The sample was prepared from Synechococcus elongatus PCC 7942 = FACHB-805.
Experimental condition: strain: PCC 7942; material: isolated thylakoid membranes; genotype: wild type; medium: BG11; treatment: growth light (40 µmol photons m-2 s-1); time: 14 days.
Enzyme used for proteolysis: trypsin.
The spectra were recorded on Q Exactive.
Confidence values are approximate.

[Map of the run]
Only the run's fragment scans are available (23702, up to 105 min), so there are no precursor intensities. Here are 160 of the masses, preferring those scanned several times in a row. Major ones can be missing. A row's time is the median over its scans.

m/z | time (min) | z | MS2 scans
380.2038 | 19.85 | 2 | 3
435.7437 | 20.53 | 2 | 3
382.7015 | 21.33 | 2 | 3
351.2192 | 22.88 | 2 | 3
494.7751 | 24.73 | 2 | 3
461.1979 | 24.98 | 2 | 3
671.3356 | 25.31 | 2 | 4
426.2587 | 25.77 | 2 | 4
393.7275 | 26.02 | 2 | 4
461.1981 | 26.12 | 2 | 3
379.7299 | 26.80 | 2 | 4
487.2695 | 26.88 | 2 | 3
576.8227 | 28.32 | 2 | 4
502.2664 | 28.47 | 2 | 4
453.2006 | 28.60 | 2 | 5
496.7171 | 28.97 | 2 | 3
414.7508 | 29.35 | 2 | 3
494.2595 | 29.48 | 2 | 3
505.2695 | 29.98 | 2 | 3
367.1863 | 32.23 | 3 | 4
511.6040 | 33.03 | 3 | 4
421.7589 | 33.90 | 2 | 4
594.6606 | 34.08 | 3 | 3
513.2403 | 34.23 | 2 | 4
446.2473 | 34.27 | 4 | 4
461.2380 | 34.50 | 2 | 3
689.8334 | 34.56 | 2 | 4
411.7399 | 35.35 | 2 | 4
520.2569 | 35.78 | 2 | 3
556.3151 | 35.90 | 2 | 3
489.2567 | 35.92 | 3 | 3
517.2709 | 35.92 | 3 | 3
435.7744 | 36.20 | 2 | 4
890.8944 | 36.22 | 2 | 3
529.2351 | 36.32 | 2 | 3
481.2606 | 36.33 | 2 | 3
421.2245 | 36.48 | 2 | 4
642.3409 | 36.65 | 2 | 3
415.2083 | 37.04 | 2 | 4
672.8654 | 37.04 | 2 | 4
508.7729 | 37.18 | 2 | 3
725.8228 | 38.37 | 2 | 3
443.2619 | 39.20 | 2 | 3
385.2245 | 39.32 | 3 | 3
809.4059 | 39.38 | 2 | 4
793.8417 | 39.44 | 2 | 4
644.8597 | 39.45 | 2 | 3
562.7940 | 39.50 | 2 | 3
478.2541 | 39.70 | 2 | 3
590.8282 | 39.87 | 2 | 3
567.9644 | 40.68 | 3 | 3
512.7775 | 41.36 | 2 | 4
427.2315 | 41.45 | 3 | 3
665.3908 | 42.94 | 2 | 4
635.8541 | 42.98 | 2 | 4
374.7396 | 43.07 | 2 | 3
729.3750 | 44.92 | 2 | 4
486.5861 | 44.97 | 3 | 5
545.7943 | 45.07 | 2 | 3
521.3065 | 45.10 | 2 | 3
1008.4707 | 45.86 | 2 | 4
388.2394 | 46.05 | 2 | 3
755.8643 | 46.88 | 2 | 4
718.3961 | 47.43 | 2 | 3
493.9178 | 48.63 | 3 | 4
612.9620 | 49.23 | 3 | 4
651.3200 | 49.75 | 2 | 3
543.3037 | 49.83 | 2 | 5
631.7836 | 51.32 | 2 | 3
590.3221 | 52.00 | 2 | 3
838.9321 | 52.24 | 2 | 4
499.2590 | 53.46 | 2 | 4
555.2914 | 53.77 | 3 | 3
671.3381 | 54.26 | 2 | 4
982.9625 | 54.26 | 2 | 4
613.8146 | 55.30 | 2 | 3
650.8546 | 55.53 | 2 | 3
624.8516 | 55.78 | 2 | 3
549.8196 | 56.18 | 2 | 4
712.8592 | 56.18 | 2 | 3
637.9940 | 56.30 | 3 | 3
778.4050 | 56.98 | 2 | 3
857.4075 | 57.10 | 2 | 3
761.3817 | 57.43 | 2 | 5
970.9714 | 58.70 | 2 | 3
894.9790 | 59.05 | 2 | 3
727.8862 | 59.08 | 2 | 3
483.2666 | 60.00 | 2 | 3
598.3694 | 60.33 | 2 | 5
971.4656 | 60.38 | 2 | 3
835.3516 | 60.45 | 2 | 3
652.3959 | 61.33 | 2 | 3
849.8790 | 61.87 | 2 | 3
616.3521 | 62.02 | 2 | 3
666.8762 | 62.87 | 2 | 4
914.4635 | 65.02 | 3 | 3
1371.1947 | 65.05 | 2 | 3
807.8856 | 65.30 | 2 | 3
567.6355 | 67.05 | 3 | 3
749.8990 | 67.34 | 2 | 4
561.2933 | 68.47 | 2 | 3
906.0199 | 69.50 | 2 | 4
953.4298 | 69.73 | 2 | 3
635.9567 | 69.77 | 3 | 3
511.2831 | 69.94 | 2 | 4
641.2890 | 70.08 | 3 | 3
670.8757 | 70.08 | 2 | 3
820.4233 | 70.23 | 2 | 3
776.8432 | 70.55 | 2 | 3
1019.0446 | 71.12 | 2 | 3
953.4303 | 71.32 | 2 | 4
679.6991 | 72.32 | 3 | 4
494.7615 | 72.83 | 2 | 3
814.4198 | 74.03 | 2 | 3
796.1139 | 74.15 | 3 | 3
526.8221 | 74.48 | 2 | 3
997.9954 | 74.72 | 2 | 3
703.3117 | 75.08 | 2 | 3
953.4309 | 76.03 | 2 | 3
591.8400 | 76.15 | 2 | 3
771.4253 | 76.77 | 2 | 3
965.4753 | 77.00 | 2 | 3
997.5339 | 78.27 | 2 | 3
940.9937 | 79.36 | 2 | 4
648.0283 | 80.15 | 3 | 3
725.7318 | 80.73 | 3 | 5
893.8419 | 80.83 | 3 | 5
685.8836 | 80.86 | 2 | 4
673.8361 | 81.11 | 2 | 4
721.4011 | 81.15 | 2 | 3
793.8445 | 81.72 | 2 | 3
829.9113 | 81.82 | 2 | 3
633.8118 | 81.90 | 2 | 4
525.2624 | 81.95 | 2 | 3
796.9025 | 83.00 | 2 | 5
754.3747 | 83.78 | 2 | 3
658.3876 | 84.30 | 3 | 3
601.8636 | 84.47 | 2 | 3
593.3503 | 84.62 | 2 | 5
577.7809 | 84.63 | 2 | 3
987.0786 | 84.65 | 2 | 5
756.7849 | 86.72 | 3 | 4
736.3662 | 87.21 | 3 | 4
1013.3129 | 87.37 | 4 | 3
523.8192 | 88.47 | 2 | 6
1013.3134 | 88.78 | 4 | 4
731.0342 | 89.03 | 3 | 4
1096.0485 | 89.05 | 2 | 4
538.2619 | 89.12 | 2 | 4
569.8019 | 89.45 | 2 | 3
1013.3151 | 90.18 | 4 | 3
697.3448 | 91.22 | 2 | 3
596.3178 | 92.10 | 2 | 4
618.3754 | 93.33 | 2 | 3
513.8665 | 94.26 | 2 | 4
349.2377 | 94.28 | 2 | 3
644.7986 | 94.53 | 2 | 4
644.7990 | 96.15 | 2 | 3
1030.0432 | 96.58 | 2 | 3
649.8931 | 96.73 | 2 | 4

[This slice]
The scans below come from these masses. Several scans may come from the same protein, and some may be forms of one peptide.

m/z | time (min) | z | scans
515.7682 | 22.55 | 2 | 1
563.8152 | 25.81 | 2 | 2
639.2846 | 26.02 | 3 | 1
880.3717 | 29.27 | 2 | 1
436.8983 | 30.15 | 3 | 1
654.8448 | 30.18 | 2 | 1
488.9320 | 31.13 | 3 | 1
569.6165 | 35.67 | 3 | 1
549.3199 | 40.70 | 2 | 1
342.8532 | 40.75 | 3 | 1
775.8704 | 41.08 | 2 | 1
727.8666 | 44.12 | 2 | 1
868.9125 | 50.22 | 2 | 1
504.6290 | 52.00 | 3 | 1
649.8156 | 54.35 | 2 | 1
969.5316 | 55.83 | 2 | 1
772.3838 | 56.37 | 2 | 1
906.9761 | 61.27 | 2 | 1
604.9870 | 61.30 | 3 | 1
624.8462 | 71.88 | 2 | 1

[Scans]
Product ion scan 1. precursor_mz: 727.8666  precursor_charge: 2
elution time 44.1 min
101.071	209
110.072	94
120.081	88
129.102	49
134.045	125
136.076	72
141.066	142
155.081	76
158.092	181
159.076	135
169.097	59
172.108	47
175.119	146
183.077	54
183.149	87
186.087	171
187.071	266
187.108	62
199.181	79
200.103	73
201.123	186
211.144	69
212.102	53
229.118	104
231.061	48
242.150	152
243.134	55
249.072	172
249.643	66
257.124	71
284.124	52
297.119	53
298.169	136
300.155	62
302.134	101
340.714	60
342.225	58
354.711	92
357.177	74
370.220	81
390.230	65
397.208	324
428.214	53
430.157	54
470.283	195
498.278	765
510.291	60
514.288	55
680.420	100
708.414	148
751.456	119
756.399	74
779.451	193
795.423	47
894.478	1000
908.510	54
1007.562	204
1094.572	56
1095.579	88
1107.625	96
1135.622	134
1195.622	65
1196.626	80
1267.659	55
Best hit: RNVQPLADLQADD (prob. 99%)
From: Gas vesicle protein (Synpcc7942_1253, Q31NT6)
Peak annotations: 134.045 (y1), 249.072 (y2), 370.220 (b3), 498.278 (b4), 708.414 (b6), 354.711 (b6^2), 779.451 (b7), 390.230 (b7^2), 894.478 (b8), 1007.562 (b9), 1135.622 (b10), 231.061 (y2-H2O), 430.157 (y4-H2O), 342.225 (a3), 470.283 (a4), 680.420 (a6), 751.456 (a7), 1107.625 (a10), 300.155 (int. LAD), 357.177 (int. DLQ), 397.208 (int. PLAD), 428.214 (int. ADLQ), 510.291 (int. PLADL), 101.071 (imm Q)

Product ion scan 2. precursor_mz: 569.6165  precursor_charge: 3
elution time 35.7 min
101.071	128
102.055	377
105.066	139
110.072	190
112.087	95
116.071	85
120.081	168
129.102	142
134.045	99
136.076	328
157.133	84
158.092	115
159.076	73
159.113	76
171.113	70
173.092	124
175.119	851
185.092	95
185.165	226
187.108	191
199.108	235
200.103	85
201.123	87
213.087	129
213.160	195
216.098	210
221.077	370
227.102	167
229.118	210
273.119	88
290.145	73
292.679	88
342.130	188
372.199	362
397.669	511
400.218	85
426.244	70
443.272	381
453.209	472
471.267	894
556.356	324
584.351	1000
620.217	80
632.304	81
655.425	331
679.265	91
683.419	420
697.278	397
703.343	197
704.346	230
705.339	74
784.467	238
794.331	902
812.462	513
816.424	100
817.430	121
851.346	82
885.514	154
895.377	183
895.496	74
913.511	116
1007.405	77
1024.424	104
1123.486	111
Best hit: RSQVIVETPEDYDR (prob. 99%)
From: Cytochrome c oxidase subunit 2 (Synpcc7942_2602, Q31JY7)
Peak annotations: 175.119 (y1), 290.145 (y2), 453.209 (y3), 697.278 (y5), 794.331 (y6), 397.669 (y6^2), 895.377 (y7), 1024.424 (y8), 1123.486 (y9), 372.199 (b3), 471.267 (b4), 584.351 (b5), 292.679 (b5^2), 683.419 (b6), 812.462 (b7), 913.511 (b8), 158.092 (y1-NH3), 273.119 (y2-NH3), 679.265 (y5-H2O), 895.496 (b8-H2O), 443.272 (a4), 556.356 (a5), 655.425 (a6), 784.467 (a7), 885.514 (a8), 171.113 (int. TP-CO), 185.165 (int. VI-CO), 199.108 (int. TP), 201.123 (int. VE-CO), 213.160 (int. VI), 216.098 (int. SQ), 227.102 (int. PE), 229.118 (int. VE), 342.130 (int. PED), 620.217 (int. PEDYD), 101.071 (imm Q), 102.055 (imm E), 112.087 (imm R-NH3), 136.076 (imm Y)

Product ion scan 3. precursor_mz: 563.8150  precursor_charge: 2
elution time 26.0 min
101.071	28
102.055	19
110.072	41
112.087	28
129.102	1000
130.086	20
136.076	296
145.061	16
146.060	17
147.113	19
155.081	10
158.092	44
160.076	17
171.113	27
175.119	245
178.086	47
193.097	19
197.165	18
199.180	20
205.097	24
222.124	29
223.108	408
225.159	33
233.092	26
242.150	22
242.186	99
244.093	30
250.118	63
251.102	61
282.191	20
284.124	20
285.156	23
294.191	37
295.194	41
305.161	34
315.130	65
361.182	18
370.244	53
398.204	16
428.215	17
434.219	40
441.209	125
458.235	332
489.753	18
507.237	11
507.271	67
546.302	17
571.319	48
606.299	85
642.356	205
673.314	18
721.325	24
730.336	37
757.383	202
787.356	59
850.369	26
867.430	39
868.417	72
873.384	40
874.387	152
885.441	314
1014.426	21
Best hit: LKQDAIPGER (prob. 99%)
From: Cytochrome c oxidase subunit 2 (Synpcc7942_2602, Q31JY7)
Peak annotations: 175.119 (y1), 361.182 (y3), 458.235 (y4), 571.319 (y5), 642.356 (y6), 757.383 (y7), 885.441 (y8), 507.271 (y9^2), 242.186 (b2), 370.244 (b3), 158.092 (y1-NH3), 441.209 (y4-NH3), 867.430 (y8-H2O), 868.417 (y8-NH3), 434.219 (y8-H2O^2), 225.159 (b2-NH3), 284.124 (int. PGE), 315.130 (int. QDA), 428.215 (int. QDAI), 101.071 (imm Q), 102.055 (imm E), 112.087 (imm R-NH3)

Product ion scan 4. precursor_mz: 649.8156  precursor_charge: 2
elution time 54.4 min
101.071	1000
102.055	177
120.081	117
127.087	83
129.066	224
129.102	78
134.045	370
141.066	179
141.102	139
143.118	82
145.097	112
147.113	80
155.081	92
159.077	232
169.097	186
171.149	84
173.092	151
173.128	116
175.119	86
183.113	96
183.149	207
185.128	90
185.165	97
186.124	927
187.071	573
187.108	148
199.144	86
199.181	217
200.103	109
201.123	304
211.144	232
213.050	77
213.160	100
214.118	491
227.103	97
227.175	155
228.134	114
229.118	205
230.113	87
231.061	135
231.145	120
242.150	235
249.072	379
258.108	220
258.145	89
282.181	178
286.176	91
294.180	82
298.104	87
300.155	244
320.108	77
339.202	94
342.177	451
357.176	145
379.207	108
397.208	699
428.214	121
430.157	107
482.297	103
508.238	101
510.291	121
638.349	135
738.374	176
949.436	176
Against scan 1, this peptide measures about 156.10 Da lighter. The peaks in common include that scan's y1 and y2. Moved by the same mass: that scan's b3 to 214.118 (b2 here), b4 to 342.177 (b3 here), b8 to 738.374 (b7 here).
Best hit: NVQPLADLQADD (prob. 90%)
From: Gas vesicle protein (Synpcc7942_1253, Q31NT6)
Peak annotations: 134.045 (y1), 249.072 (y2), 320.108 (y3), 214.118 (b2), 342.177 (b3), 738.374 (b7), 231.061 (y2-H2O), 430.157 (y4-H2O), 186.124 (a2), 282.181 (int. PLA), 300.155 (int. LAD), 339.202 (int. QPL), 357.176 (int. DLQ), 397.208 (int. PLAD), 428.214 (int. ADLQ), 510.291 (int. PLADL), 638.349 (int. PLADLQ), 101.071 (imm Q)

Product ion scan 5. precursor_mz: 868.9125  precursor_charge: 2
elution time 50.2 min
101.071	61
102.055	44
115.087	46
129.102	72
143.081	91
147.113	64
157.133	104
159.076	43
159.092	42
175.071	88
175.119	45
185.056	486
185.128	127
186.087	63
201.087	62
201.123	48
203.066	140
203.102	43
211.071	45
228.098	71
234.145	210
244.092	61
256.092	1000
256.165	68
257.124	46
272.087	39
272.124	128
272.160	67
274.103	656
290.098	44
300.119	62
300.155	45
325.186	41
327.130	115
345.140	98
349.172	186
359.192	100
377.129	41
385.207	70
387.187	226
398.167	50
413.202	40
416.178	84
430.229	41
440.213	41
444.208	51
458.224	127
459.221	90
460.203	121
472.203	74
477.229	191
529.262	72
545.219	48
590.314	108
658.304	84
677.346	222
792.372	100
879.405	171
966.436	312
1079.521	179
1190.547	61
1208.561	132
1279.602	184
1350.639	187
Best hit: DSAIAAELSSDSLQDSK (prob. 99%)
From: Cytochrome c oxidase subunit 2 (Synpcc7942_2602, Q31JY7)
Peak annotations: 147.113 (y1), 234.145 (y2), 349.172 (y3), 477.229 (y4), 590.314 (y5), 677.346 (y6), 792.372 (y7), 879.405 (y8), 966.436 (y9), 1079.521 (y10), 1208.561 (y11), 1279.602 (y12), 1350.639 (y13), 203.066 (b2), 274.103 (b3), 387.187 (b4), 458.224 (b5), 529.262 (b6), 658.304 (b7), 129.102 (y1-H2O), 459.221 (y4-H2O), 460.203 (y4-NH3), 1190.547 (y11-H2O), 185.056 (b2-H2O), 256.092 (b3-H2O), 175.071 (a2), 359.192 (a4), 430.229 (a5), 115.087 (int. AA-CO), 143.081 (int. AA), 157.133 (int. AI-CO), 159.076 (int. SA), 185.128 (int. AI), 201.087 (int. AE), 201.123 (int. LS), 244.092 (int. QD), 256.165 (int. AIA), 272.087 (int. SSD-H2O), 272.124 (int. AAE), 272.160 (int. SAI), 290.098 (int. SSD), 377.129 (int. SSDS), 385.207 (int. IAAE), 444.208 (int. DSLQ), 101.071 (imm Q), 102.055 (imm E)

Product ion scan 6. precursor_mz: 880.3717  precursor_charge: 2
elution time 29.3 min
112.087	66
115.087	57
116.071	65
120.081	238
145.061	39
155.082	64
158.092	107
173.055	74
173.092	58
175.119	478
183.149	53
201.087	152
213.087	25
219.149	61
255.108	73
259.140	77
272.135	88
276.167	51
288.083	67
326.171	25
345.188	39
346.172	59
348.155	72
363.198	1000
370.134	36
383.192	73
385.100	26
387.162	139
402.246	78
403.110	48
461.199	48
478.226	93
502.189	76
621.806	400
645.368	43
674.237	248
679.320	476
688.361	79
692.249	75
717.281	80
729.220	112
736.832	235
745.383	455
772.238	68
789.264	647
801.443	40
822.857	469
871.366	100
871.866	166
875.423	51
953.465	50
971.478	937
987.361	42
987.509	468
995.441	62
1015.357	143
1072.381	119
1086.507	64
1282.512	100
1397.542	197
Best hit: DGDDDRDPEGPIDSTR (prob. 99%)
From: Gas vesicle protein (Synpcc7942_1253, Q31NT6)
Peak annotations: 175.119 (y1), 276.167 (y2), 363.198 (y3), 478.226 (y4), 688.361 (y6), 745.383 (y7), 971.478 (y9), 1086.507 (y10), 621.806 (y11^2), 679.320 (y12^2), 736.832 (y13^2), 822.857 (y15^2), 173.055 (b2), 288.083 (b3), 403.110 (b4), 674.237 (b6), 789.264 (b7), 1015.357 (b9), 1072.381 (b10), 1282.512 (b12), 1397.542 (b13), 158.092 (y1-NH3), 259.140 (y2-NH3), 345.188 (y3-H2O), 346.172 (y3-NH3), 461.199 (y4-NH3), 953.465 (y9-H2O), 385.100 (b4-H2O), 772.238 (b7-NH3), 145.061 (a2), 987.361 (a9), 871.366 (prec-H2O^2), 155.082 (int. GP), 213.087 (int. DP), 272.135 (int. DR), 326.171 (int. PID), 383.192 (int. GPID), 387.162 (int. DDR), 502.189 (int. DDDR), 112.087 (imm R-NH3), 871.866 (prec-H2O^2 iso1)

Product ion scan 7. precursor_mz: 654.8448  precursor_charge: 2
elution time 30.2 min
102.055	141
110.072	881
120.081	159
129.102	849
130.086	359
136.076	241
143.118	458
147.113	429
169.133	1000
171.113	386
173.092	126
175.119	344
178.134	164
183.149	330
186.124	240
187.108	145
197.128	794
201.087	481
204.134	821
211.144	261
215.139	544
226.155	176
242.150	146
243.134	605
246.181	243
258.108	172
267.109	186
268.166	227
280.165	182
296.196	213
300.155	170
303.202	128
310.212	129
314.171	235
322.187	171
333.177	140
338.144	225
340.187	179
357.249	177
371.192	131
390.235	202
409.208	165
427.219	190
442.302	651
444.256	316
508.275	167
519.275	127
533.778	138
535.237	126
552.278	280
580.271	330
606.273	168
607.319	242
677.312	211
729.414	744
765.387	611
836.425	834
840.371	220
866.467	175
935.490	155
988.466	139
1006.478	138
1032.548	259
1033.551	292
Best hit: LEAEHPIESVGK (prob. 99%)
From: Ketol-acid reductoisomerase (NADP(+)) (ilvC, Q31MY7)
Peak annotations: 147.113 (y1), 204.134 (y2), 303.202 (y3), 390.235 (y4), 519.275 (y5), 729.414 (y7), 866.467 (y8), 533.778 (y10^2), 243.134 (b2), 314.171 (b3), 580.271 (b5), 1006.478 (b9), 129.102 (y1-H2O), 130.086 (y1-NH3), 186.124 (y2-H2O), 187.108 (y2-NH3), 988.466 (b9-H2O), 215.139 (a2), 552.278 (a5), 338.144 (int. AEH), 340.187 (int. PIE), 427.219 (int. PIES), 102.055 (imm E), 110.072 (imm H)

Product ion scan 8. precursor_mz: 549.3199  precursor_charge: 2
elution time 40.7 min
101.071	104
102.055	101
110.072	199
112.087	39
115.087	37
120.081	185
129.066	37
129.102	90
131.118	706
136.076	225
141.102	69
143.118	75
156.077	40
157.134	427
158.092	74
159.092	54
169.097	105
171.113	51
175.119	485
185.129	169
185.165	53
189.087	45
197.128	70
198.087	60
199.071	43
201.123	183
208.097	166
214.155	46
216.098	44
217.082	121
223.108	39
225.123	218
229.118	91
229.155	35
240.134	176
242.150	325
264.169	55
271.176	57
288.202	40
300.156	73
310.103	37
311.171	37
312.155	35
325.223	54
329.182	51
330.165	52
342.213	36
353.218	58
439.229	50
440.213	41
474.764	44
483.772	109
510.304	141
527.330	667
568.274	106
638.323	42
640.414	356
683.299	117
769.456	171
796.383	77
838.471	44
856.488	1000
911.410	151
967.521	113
Best hit: LQSELPAAIR (prob. 99%)
From: N-acetyltransferase domain-containing protein (Synpcc7942_2115, Q31LC4)
Peak annotations: 175.119 (y1), 288.202 (y2), 527.330 (y5), 264.169 (y5^2), 640.414 (y6), 769.456 (y7), 856.488 (y8), 242.150 (b2), 329.182 (b3), 158.092 (y1-NH3), 271.176 (y2-NH3), 342.213 (y3-NH3), 510.304 (y5-NH3), 838.471 (y8-H2O), 967.521 (y9-NH3), 483.772 (y9-H2O^2), 225.123 (b2-NH3), 311.171 (b3-H2O), 312.155 (b3-NH3), 440.213 (b4-H2O), 214.155 (a2), 141.102 (int. PA-CO), 169.097 (int. PA), 189.087 (int. SE-CO), 198.087 (int. QS-H2O), 199.071 (int. SE-H2O), 216.098 (int. QS), 217.082 (int. SE), 240.134 (int. PAA), 330.165 (int. SEL), 353.218 (int. LPAA), 101.071 (imm Q), 102.055 (imm E), 112.087 (imm R-NH3)
Further peaks fit a co-eluting peptide: ALDLDETYR, charge 2, m/z 548.27; its peaks: 185.129 (b2), 300.156 (b3), 439.229 (y3), 568.274 (y4), 683.299 (y5), 796.383 (y6), 911.410 (y7)

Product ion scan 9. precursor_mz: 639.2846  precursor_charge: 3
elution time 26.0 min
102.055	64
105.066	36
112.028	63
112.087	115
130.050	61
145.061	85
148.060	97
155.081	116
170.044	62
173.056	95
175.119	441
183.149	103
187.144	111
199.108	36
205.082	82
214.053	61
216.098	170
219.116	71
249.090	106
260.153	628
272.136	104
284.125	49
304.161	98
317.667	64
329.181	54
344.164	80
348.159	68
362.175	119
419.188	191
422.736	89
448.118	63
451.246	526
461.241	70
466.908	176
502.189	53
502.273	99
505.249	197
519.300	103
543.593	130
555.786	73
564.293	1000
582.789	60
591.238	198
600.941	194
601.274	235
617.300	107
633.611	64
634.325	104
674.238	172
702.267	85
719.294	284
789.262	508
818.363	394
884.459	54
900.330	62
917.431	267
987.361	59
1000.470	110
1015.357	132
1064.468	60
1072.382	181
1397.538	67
Relative to scan 6, this peptide measures about 156.10 Da heavier. Recurring here: scan 6's b2, b6, b7, b9, b10, b13 and y1. Shifted by that mass: scan 6's y3 to 519.300 (y4 here), y4 to 634.325 (y5 here).
Best hit: DGDDDRDPEGPIDSTRR (prob. 99%)
From: Gas vesicle protein (Synpcc7942_1253, Q31NT6)
Peak annotations: 175.119 (y1), 519.300 (y4), 260.153 (y4^2), 634.325 (y5), 317.667 (y5^2), 422.736 (y7^2), 451.246 (y8^2), 564.293 (y10^2), 543.593 (y14^3), 600.941 (y16^3), 173.056 (b2), 674.238 (b6), 789.262 (b7), 1015.357 (b9), 1072.382 (b10), 1397.538 (b13), 502.273 (y4-NH3), 617.300 (y5-NH3), 884.459 (y8-NH3), 555.786 (y10-NH3^2), 145.061 (a2), 987.361 (a9), 633.611 (prec-NH3^3), 155.081 (int. GP), 272.136 (int. DR), 284.125 (int. PEG), 502.189 (int. DDDR), 102.055 (imm E), 112.087 (imm R-NH3), 601.274 (y16^3 iso1)

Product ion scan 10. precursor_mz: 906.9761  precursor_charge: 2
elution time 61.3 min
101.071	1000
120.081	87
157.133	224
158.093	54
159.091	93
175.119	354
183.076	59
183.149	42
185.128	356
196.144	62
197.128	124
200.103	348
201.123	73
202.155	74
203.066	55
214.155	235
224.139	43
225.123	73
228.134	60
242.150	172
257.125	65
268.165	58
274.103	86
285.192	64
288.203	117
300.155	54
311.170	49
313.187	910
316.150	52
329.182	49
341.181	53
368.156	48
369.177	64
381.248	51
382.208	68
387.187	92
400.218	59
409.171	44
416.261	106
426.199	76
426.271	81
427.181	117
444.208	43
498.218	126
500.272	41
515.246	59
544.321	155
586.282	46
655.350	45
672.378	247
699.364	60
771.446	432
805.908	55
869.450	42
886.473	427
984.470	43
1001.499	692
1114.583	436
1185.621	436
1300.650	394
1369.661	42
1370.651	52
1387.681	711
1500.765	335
Best hit: IAQLSDAIDDVQQQLR (prob. 99%)
From: Gas vesicle protein (Synpcc7942_1253, Q31NT6)
Peak annotations: 175.119 (y1), 288.203 (y2), 416.261 (y3), 544.321 (y4), 672.378 (y5), 771.446 (y6), 886.473 (y7), 1001.499 (y8), 1114.583 (y9), 1185.621 (y10), 1300.650 (y11), 1387.681 (y12), 1500.765 (y13), 185.128 (b2), 313.187 (b3), 426.271 (b4), 699.364 (b7), 158.093 (y1-NH3), 655.350 (y5-NH3), 869.450 (y7-NH3), 984.470 (y8-NH3), 1369.661 (y12-H2O), 1370.651 (y12-NH3), 805.908 (y14-H2O^2), 157.133 (a2), 285.192 (a3), 200.103 (int. AQ), 201.123 (int. LS), 203.066 (int. SD), 214.155 (int. QL-CO), 228.134 (int. VQ), 242.150 (int. QL), 257.125 (int. QQ), 274.103 (int. SDA), 300.155 (int. DAI), 311.170 (int. QLS-H2O), 316.150 (int. LSD), 329.182 (int. QLS), 387.187 (int. LSDA), 400.218 (int. AQLS), 444.208 (int. QLSD), 101.071 (imm Q)

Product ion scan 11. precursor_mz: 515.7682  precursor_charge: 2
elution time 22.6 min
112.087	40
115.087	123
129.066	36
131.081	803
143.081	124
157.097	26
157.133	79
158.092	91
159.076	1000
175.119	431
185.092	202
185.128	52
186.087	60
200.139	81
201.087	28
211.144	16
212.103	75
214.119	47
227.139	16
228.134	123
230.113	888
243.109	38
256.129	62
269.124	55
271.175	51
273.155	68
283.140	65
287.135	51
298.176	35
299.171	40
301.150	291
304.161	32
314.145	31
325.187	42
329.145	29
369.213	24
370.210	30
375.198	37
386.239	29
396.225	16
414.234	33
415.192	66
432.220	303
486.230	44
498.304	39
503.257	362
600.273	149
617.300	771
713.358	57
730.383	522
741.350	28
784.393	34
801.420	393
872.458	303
Best hit: SAAALNAGAER (prob. 99%)
From: Gas vesicle protein (Synpcc7942_1253, Q31NT6)
Peak annotations: 175.119 (y1), 304.161 (y2), 375.198 (y3), 432.220 (y4), 503.257 (y5), 617.300 (y6), 730.383 (y7), 801.420 (y8), 872.458 (y9), 159.076 (b2), 230.113 (b3), 301.150 (b4), 414.234 (b5), 158.092 (y1-NH3), 287.135 (y2-NH3), 415.192 (y4-NH3), 486.230 (y5-NH3), 600.273 (y6-NH3), 713.358 (y7-NH3), 784.393 (y8-NH3), 212.103 (b3-H2O), 283.140 (b4-H2O), 396.225 (b5-H2O), 131.081 (a2), 273.155 (a4), 386.239 (a5), 115.087 (int. AA-CO), 129.066 (int. AG), 143.081 (int. AA), 157.133 (int. AL-CO), 185.128 (int. AL), 186.087 (int. NA), 200.139 (int. LN-CO), 201.087 (int. AE), 214.119 (int. AAA), 228.134 (int. LN), 243.109 (int. NAG), 299.171 (int. ALN), 314.145 (int. NAGA), 329.145 (int. AGAE), 370.210 (int. AALN), 112.087 (imm R-NH3)

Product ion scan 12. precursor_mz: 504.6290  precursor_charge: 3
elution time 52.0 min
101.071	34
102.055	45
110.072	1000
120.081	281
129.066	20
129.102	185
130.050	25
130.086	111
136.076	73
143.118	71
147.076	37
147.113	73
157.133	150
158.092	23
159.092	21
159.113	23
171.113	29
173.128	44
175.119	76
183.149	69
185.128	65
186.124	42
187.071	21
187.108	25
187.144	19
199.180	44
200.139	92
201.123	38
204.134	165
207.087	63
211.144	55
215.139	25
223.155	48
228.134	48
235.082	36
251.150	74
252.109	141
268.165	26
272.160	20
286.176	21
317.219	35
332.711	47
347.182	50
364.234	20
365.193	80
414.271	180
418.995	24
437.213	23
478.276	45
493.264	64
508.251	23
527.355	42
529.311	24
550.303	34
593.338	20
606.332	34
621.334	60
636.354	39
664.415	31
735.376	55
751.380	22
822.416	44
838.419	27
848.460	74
Best hit: HNLIAGELHLPLGK (prob. 99%)
From: Cytochrome c oxidase subunit 2 (Synpcc7942_2602, Q31JY7)
Peak annotations: 147.113 (y1), 204.134 (y2), 317.219 (y3), 159.113 (y3^2), 414.271 (y4), 527.355 (y5), 664.415 (y6), 332.711 (y6^2), 252.109 (b2), 365.193 (b3), 478.276 (b4), 606.332 (b6), 735.376 (b7), 848.460 (b8), 493.264 (b9^2), 129.102 (y1-H2O), 130.086 (y1-NH3), 186.124 (y2-H2O), 187.108 (y2-NH3), 235.082 (b2-NH3), 347.182 (b3-H2O), 101.071 (int. AG-CO), 129.066 (int. AG), 143.118 (int. LG-CO), 157.133 (int. IA-CO), 171.113 (int. LG), 183.149 (int. LP-CO), 185.128 (int. IA), 187.071 (int. GE), 200.139 (int. NL-CO), 211.144 (int. LP), 223.155 (int. LH-CO), 228.134 (int. NL), 251.150 (int. LH), 268.165 (int. PLG), 364.234 (int. LHL), 437.213 (int. GELH), 102.055 (imm E), 110.072 (imm H)

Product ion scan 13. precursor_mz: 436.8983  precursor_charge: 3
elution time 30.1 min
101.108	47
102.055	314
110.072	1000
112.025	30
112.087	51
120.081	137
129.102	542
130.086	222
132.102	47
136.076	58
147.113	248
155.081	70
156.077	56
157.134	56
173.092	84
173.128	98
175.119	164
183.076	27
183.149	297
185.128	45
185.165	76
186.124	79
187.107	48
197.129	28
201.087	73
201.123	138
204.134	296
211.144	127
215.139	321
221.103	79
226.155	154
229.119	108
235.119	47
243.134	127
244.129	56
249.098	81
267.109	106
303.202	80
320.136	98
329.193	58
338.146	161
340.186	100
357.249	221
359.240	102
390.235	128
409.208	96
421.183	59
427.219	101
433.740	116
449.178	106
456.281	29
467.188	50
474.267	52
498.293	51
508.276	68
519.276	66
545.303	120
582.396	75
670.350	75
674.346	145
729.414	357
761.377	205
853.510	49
Same neutral mass as scan 7, in a different charge state and at about the same time. Shared peaks include that scan's b2, y1, y2, y3, y4, y5 and y7.
Best hit: LEAEHPIESVGK (prob. 99%)
From: Ketol-acid reductoisomerase (NADP(+)) (ilvC, Q31MY7)
Peak annotations: 147.113 (y1), 204.134 (y2), 303.202 (y3), 390.235 (y4), 519.276 (y5), 729.414 (y7), 433.740 (y8^2), 243.134 (b2), 129.102 (y1-H2O), 130.086 (y1-NH3), 186.124 (y2-H2O), 187.107 (y2-NH3), 215.139 (a2), 244.129 (int. SVG), 320.136 (int. AEH-H2O), 338.146 (int. AEH), 340.186 (int. PIE), 427.219 (int. PIES), 467.188 (int. EAEH), 101.108 (imm K), 102.055 (imm E), 110.072 (imm H)

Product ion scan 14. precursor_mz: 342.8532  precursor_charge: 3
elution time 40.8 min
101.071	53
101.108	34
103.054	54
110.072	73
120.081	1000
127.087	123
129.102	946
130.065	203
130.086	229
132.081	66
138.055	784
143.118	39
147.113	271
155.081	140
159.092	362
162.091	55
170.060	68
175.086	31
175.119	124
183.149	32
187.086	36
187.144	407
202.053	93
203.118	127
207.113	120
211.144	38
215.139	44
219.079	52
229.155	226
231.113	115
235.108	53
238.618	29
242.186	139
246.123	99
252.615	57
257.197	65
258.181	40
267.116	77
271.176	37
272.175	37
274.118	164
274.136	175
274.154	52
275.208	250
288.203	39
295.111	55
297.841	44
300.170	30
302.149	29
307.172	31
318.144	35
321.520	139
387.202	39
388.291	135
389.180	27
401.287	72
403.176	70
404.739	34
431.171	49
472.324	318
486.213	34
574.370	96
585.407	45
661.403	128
Best hit: AM(ox)FSWLKK (prob. 99%)
From: Ketol-acid reductoisomerase (NADP(+)) (ilvC, Q31MY7)
Peak annotations: 147.113 (y1), 275.208 (y2), 388.291 (y3), 574.370 (y4), 661.403 (y5), 404.739 (y6^2), 219.079 (b2), 129.102 (y1-H2O), 130.086 (y1-NH3), 257.197 (y2-H2O), 258.181 (y2-NH3), 155.081 (b2-CH4SO), 302.149 (b3-CH4SO), 389.180 (b4-CH4SO), 321.520 (prec-CH4SO^3), 387.202 (int. SWL), 101.108 (imm K), 120.081 (imm F), 159.092 (imm W)

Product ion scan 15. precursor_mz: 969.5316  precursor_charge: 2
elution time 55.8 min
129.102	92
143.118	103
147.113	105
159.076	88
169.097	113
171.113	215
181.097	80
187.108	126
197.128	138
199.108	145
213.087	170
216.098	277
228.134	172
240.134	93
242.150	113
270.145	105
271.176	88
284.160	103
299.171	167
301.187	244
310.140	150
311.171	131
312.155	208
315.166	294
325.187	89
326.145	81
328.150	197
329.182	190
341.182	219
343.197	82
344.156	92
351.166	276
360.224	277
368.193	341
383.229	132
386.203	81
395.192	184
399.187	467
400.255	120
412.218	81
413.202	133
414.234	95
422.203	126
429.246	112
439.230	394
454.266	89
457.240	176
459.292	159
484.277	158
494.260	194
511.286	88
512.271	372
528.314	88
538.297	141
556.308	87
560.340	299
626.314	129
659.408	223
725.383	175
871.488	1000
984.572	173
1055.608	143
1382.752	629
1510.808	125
Best hit: VSAGLGAPTEALPDVTVNVK (prob. 99%)
From: Cytochrome c oxidase subunit 2 (Synpcc7942_2602, Q31JY7)
Peak annotations: 147.113 (y1), 360.224 (y3), 459.292 (y4), 560.340 (y5), 659.408 (y6), 871.488 (y8), 984.572 (y9), 1055.608 (y10), 1382.752 (y13), 1510.808 (y15), 187.108 (b2), 315.166 (b4), 556.308 (b7), 129.102 (y1-H2O), 343.197 (y3-NH3), 169.097 (b2-H2O), 240.134 (b3-H2O), 538.297 (b7-H2O), 528.314 (a7), 216.098 (int. SAG), 228.134 (int. GLG), 242.150 (int. AGL), 270.145 (int. APT), 299.171 (int. AGLG), 310.140 (int. PTE-H2O), 312.155 (int. PDV), 328.150 (int. PTE), 329.182 (int. SAGL), 399.187 (int. APTE), 413.202 (int. PDVT), 414.234 (int. VTVN), 512.271 (int. PTEAL), 626.314 (int. PDVTVN)

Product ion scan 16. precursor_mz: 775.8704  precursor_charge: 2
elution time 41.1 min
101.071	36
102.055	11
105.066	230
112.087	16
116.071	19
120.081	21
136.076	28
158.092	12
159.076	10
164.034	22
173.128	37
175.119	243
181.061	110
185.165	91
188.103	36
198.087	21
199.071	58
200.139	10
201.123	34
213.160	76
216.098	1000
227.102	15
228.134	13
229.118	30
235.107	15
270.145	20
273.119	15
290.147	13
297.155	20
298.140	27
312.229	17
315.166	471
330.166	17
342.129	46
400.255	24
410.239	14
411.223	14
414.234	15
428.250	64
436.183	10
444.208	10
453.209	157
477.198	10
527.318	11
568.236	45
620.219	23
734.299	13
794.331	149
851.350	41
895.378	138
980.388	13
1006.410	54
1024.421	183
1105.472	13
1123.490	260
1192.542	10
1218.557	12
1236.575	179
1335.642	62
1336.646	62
Relative to scan 2, this peptide measures about 156.10 Da lighter. Shared peaks include scan 2's y1, y2, y3, y6, y7, y8 and y9. Moved by the same mass: scan 2's b3 to 216.098 (b2 here), b4 to 315.166 (b3 here), b5 to 428.250 (b4 here), b6 to 527.318 (b5 here).
Best hit: SQVIVETPEDYDR (prob. 99%)
From: Cytochrome c oxidase subunit 2 (Synpcc7942_2602, Q31JY7)
Peak annotations: 175.119 (y1), 290.147 (y2), 453.209 (y3), 568.236 (y4), 794.331 (y6), 895.378 (y7), 1024.421 (y8), 1123.490 (y9), 1236.575 (y10), 1335.642 (y11), 216.098 (b2), 315.166 (b3), 428.250 (b4), 527.318 (b5), 158.092 (y1-NH3), 273.119 (y2-NH3), 436.183 (y3-NH3), 1006.410 (y8-H2O), 1105.472 (y9-H2O), 1218.557 (y10-H2O), 198.087 (b2-H2O), 199.071 (b2-NH3), 297.155 (b3-H2O), 298.140 (b3-NH3), 410.239 (b4-H2O), 411.223 (b4-NH3), 188.103 (a2), 400.255 (a4), 185.165 (int. VI-CO), 200.139 (int. QV-CO), 201.123 (int. VE-CO), 213.160 (int. VI), 227.102 (int. PE), 228.134 (int. QV), 229.118 (int. VE), 312.229 (int. VIV), 330.166 (int. VET), 342.129 (int. PED), 620.219 (int. PEDYD), 101.071 (imm Q), 102.055 (imm E), 112.087 (imm R-NH3), 136.076 (imm Y), 1336.646 (y11 iso1)

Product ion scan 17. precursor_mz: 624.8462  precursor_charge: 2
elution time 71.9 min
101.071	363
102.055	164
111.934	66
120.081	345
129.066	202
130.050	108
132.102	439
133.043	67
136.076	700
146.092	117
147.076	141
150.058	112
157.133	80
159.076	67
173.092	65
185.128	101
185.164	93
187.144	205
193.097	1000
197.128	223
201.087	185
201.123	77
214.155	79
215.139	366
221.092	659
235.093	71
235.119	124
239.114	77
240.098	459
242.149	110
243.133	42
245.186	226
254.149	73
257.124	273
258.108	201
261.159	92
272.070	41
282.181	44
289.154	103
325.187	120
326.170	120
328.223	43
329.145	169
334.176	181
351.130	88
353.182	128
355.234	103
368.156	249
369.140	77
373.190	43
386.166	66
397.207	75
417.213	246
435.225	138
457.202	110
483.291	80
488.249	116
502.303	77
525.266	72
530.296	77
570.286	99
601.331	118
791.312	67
Best hit: none found

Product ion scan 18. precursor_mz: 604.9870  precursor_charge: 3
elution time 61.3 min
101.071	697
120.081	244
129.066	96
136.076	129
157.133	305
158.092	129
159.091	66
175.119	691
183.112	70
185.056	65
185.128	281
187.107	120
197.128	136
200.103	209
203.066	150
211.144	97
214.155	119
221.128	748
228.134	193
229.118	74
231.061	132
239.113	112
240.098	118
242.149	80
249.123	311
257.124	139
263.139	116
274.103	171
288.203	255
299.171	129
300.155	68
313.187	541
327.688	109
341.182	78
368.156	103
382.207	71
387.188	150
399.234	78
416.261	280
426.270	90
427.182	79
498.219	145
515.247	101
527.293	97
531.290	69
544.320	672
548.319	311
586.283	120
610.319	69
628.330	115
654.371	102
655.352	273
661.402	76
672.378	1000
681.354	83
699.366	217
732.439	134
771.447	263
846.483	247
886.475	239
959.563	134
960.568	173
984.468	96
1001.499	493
The same neutral mass as scan 10, at another charge and at about the same time. Shared peaks include that scan's y1, y2, y3, y4, y5, y6, y7 and y8.
Best hit: IAQLSDAIDDVQQQLR (prob. 99%)
From: Gas vesicle protein (Synpcc7942_1253, Q31NT6)
Peak annotations: 175.119 (y1), 288.203 (y2), 416.261 (y3), 544.320 (y4), 672.378 (y5), 771.447 (y6), 886.475 (y7), 1001.499 (y8), 185.128 (b2), 313.187 (b3), 426.270 (b4), 628.330 (b6), 699.366 (b7), 158.092 (y1-NH3), 399.234 (y3-NH3), 527.293 (y4-NH3), 655.352 (y5-NH3), 984.468 (y8-NH3), 610.319 (b6-H2O), 681.354 (b7-H2O), 157.133 (a2), 185.056 (int. SD-H2O), 200.103 (int. AQ), 203.066 (int. SD), 214.155 (int. QL-CO), 228.134 (int. VQ), 229.118 (int. ID), 231.061 (int. DD), 242.149 (int. QL), 257.124 (int. QQ), 274.103 (int. SDA), 300.155 (int. DAI), 387.188 (int. LSDA), 101.071 (imm Q)
Further peaks fit a co-eluting peptide: TFINALPIYR, charge 2, m/z 604.35; its peaks: 249.123 (b2), 548.319 (y4), 661.402 (y5), 732.439 (y6), 846.483 (y7), 959.563 (y8)

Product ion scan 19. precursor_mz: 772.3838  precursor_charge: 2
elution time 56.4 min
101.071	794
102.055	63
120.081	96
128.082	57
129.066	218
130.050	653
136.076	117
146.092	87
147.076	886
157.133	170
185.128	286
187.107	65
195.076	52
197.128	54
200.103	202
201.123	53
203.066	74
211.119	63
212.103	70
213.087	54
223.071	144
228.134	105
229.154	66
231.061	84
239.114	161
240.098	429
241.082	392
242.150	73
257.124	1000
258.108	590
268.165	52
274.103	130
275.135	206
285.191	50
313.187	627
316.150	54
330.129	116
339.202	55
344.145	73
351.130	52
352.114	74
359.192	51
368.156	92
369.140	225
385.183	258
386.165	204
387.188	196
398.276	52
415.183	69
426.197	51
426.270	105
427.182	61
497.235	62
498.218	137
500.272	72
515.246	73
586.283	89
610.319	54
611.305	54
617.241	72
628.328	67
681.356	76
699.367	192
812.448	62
Against scan 10, this peptide measures about 269.18 Da lighter. Shared peaks include that scan's b2, b3, b4 and b7. Moved by the same mass: scan 10's y3 to 147.076 (y1 here), y4 to 275.135 (y2 here).
Best hit: IAQLSDAIDDVQQQ (prob. 99%)
From: Gas vesicle protein (Synpcc7942_1253, Q31NT6)
Peak annotations: 147.076 (y1), 275.135 (y2), 185.128 (b2), 313.187 (b3), 426.270 (b4), 628.328 (b6), 699.367 (b7), 812.448 (b8), 129.066 (y1-H2O), 130.050 (y1-NH3), 257.124 (y2-H2O), 258.108 (y2-NH3), 385.183 (y3-H2O), 386.165 (y3-NH3), 610.319 (b6-H2O), 611.305 (b6-NH3), 681.356 (b7-H2O), 157.133 (a2), 285.191 (a3), 398.276 (a4), 274.103 (int. SDA), 316.150 (int. LSD), 330.129 (int. DDV), 344.145 (int. IDD), 387.188 (int. LSDA), 415.183 (int. DAID), 101.071 (imm Q)

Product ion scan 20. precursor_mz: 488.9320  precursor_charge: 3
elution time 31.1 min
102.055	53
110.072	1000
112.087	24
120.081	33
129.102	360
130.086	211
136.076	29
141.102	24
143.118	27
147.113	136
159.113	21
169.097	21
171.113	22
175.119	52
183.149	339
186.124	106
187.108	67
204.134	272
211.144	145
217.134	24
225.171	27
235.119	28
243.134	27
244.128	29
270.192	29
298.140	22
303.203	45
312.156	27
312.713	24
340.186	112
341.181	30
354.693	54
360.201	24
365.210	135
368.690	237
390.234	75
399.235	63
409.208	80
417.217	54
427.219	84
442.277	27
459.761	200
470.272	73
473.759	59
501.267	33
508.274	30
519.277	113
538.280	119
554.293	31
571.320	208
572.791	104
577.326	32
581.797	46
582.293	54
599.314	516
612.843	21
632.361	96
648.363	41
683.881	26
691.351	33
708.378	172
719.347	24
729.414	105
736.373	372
Compared with scan 7, this peptide measures about 156.10 Da heavier. Shared peaks include that scan's y1, y2, y3, y4, y5 and y7. Shifted by that mass: scan 7's b2 to 399.235 (b3 here), b3 to 470.272 (b4 here), b5 to 736.373 (b6 here).
Best hit: RLEAEHPIESVGK (prob. 99%)
From: Ketol-acid reductoisomerase (NADP(+)) (ilvC, Q31MY7)
Peak annotations: 147.113 (y1), 204.134 (y2), 303.203 (y3), 390.234 (y4), 519.277 (y5), 632.361 (y6), 729.414 (y7), 365.210 (y7^2), 270.192 (b2), 399.235 (b3), 470.272 (b4), 599.314 (b5), 736.373 (b6), 368.690 (b6^2), 417.217 (b7^2), 473.759 (b8^2), 538.280 (b9^2), 581.797 (b10^2), 129.102 (y1-H2O), 130.086 (y1-NH3), 186.124 (y2-H2O), 187.108 (y2-NH3), 501.267 (y5-H2O), 582.293 (b5-NH3), 719.347 (b6-NH3), 572.791 (b10-H2O^2), 442.277 (a4), 571.320 (a5), 708.378 (a6), 183.149 (int. PI-CO), 211.144 (int. PI), 235.119 (int. HP), 243.134 (int. LE), 244.128 (int. SVG), 340.186 (int. PIE), 427.219 (int. PIES), 102.055 (imm E), 110.072 (imm H), 112.087 (imm R-NH3)

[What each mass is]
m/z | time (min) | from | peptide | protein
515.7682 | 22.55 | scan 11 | SAAALNAGAER | Gas vesicle protein (Q31NT6)
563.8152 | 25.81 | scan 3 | LKQDAIPGER | Cytochrome c oxidase subunit 2 (Q31JY7)
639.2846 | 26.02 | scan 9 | DGDDDRDPEGPIDSTRR | Gas vesicle protein (Q31NT6)
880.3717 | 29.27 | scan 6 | DGDDDRDPEGPIDSTR | Gas vesicle protein (Q31NT6)
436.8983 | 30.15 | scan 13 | LEAEHPIESVGK | ilvC
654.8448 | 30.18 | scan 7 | LEAEHPIESVGK | ilvC
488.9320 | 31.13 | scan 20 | RLEAEHPIESVGK | ilvC
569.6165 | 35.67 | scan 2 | RSQVIVETPEDYDR | Cytochrome c oxidase subunit 2 (Q31JY7)
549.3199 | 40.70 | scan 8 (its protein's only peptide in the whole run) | LQSELPAAIR | N-acetyltransferase domain-containing protein (Q31LC4) (rests on one peptide)
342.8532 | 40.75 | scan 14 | AM(ox)FSWLKK | ilvC
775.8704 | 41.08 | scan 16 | SQVIVETPEDYDR | Cytochrome c oxidase subunit 2 (Q31JY7)
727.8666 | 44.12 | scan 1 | RNVQPLADLQADD | Gas vesicle protein (Q31NT6)
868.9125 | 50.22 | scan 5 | DSAIAAELSSDSLQDSK | Cytochrome c oxidase subunit 2 (Q31JY7)
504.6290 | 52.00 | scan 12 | HNLIAGELHLPLGK | Cytochrome c oxidase subunit 2 (Q31JY7)
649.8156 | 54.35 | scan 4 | NVQPLADLQADD | Gas vesicle protein (Q31NT6)
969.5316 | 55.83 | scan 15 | VSAGLGAPTEALPDVTVNVK | Cytochrome c oxidase subunit 2 (Q31JY7)
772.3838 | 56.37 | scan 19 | IAQLSDAIDDVQQQ | Gas vesicle protein (Q31NT6)
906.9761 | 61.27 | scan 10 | IAQLSDAIDDVQQQLR | Gas vesicle protein (Q31NT6)
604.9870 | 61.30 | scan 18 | IAQLSDAIDDVQQQLR | Gas vesicle protein (Q31NT6)
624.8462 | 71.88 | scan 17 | unknown | -

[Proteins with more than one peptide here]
- Scans 1, 4, 6, 9, 10, 11, 18 and 19: 7 peptides of Gas vesicle protein (Synpcc7942_1253, Q31NT6). These scans cover residues 33-60 and 66-93 of its 93 residues.
- Scans 2, 3, 5, 12, 15 and 16: 6 peptides of Cytochrome c oxidase subunit 2 (Synpcc7942_2602, Q31JY7). These scans cover residues 134-150, 155-174, 187-200, 222-231 and 260-273 of its 315 residues.
- Scans 7, 13, 14 and 20: 3 peptides of Ketol-acid reductoisomerase (NADP(+)) (ilvC, Q31MY7). These scans cover residues 307-319 and 323-330 of its 330 residues.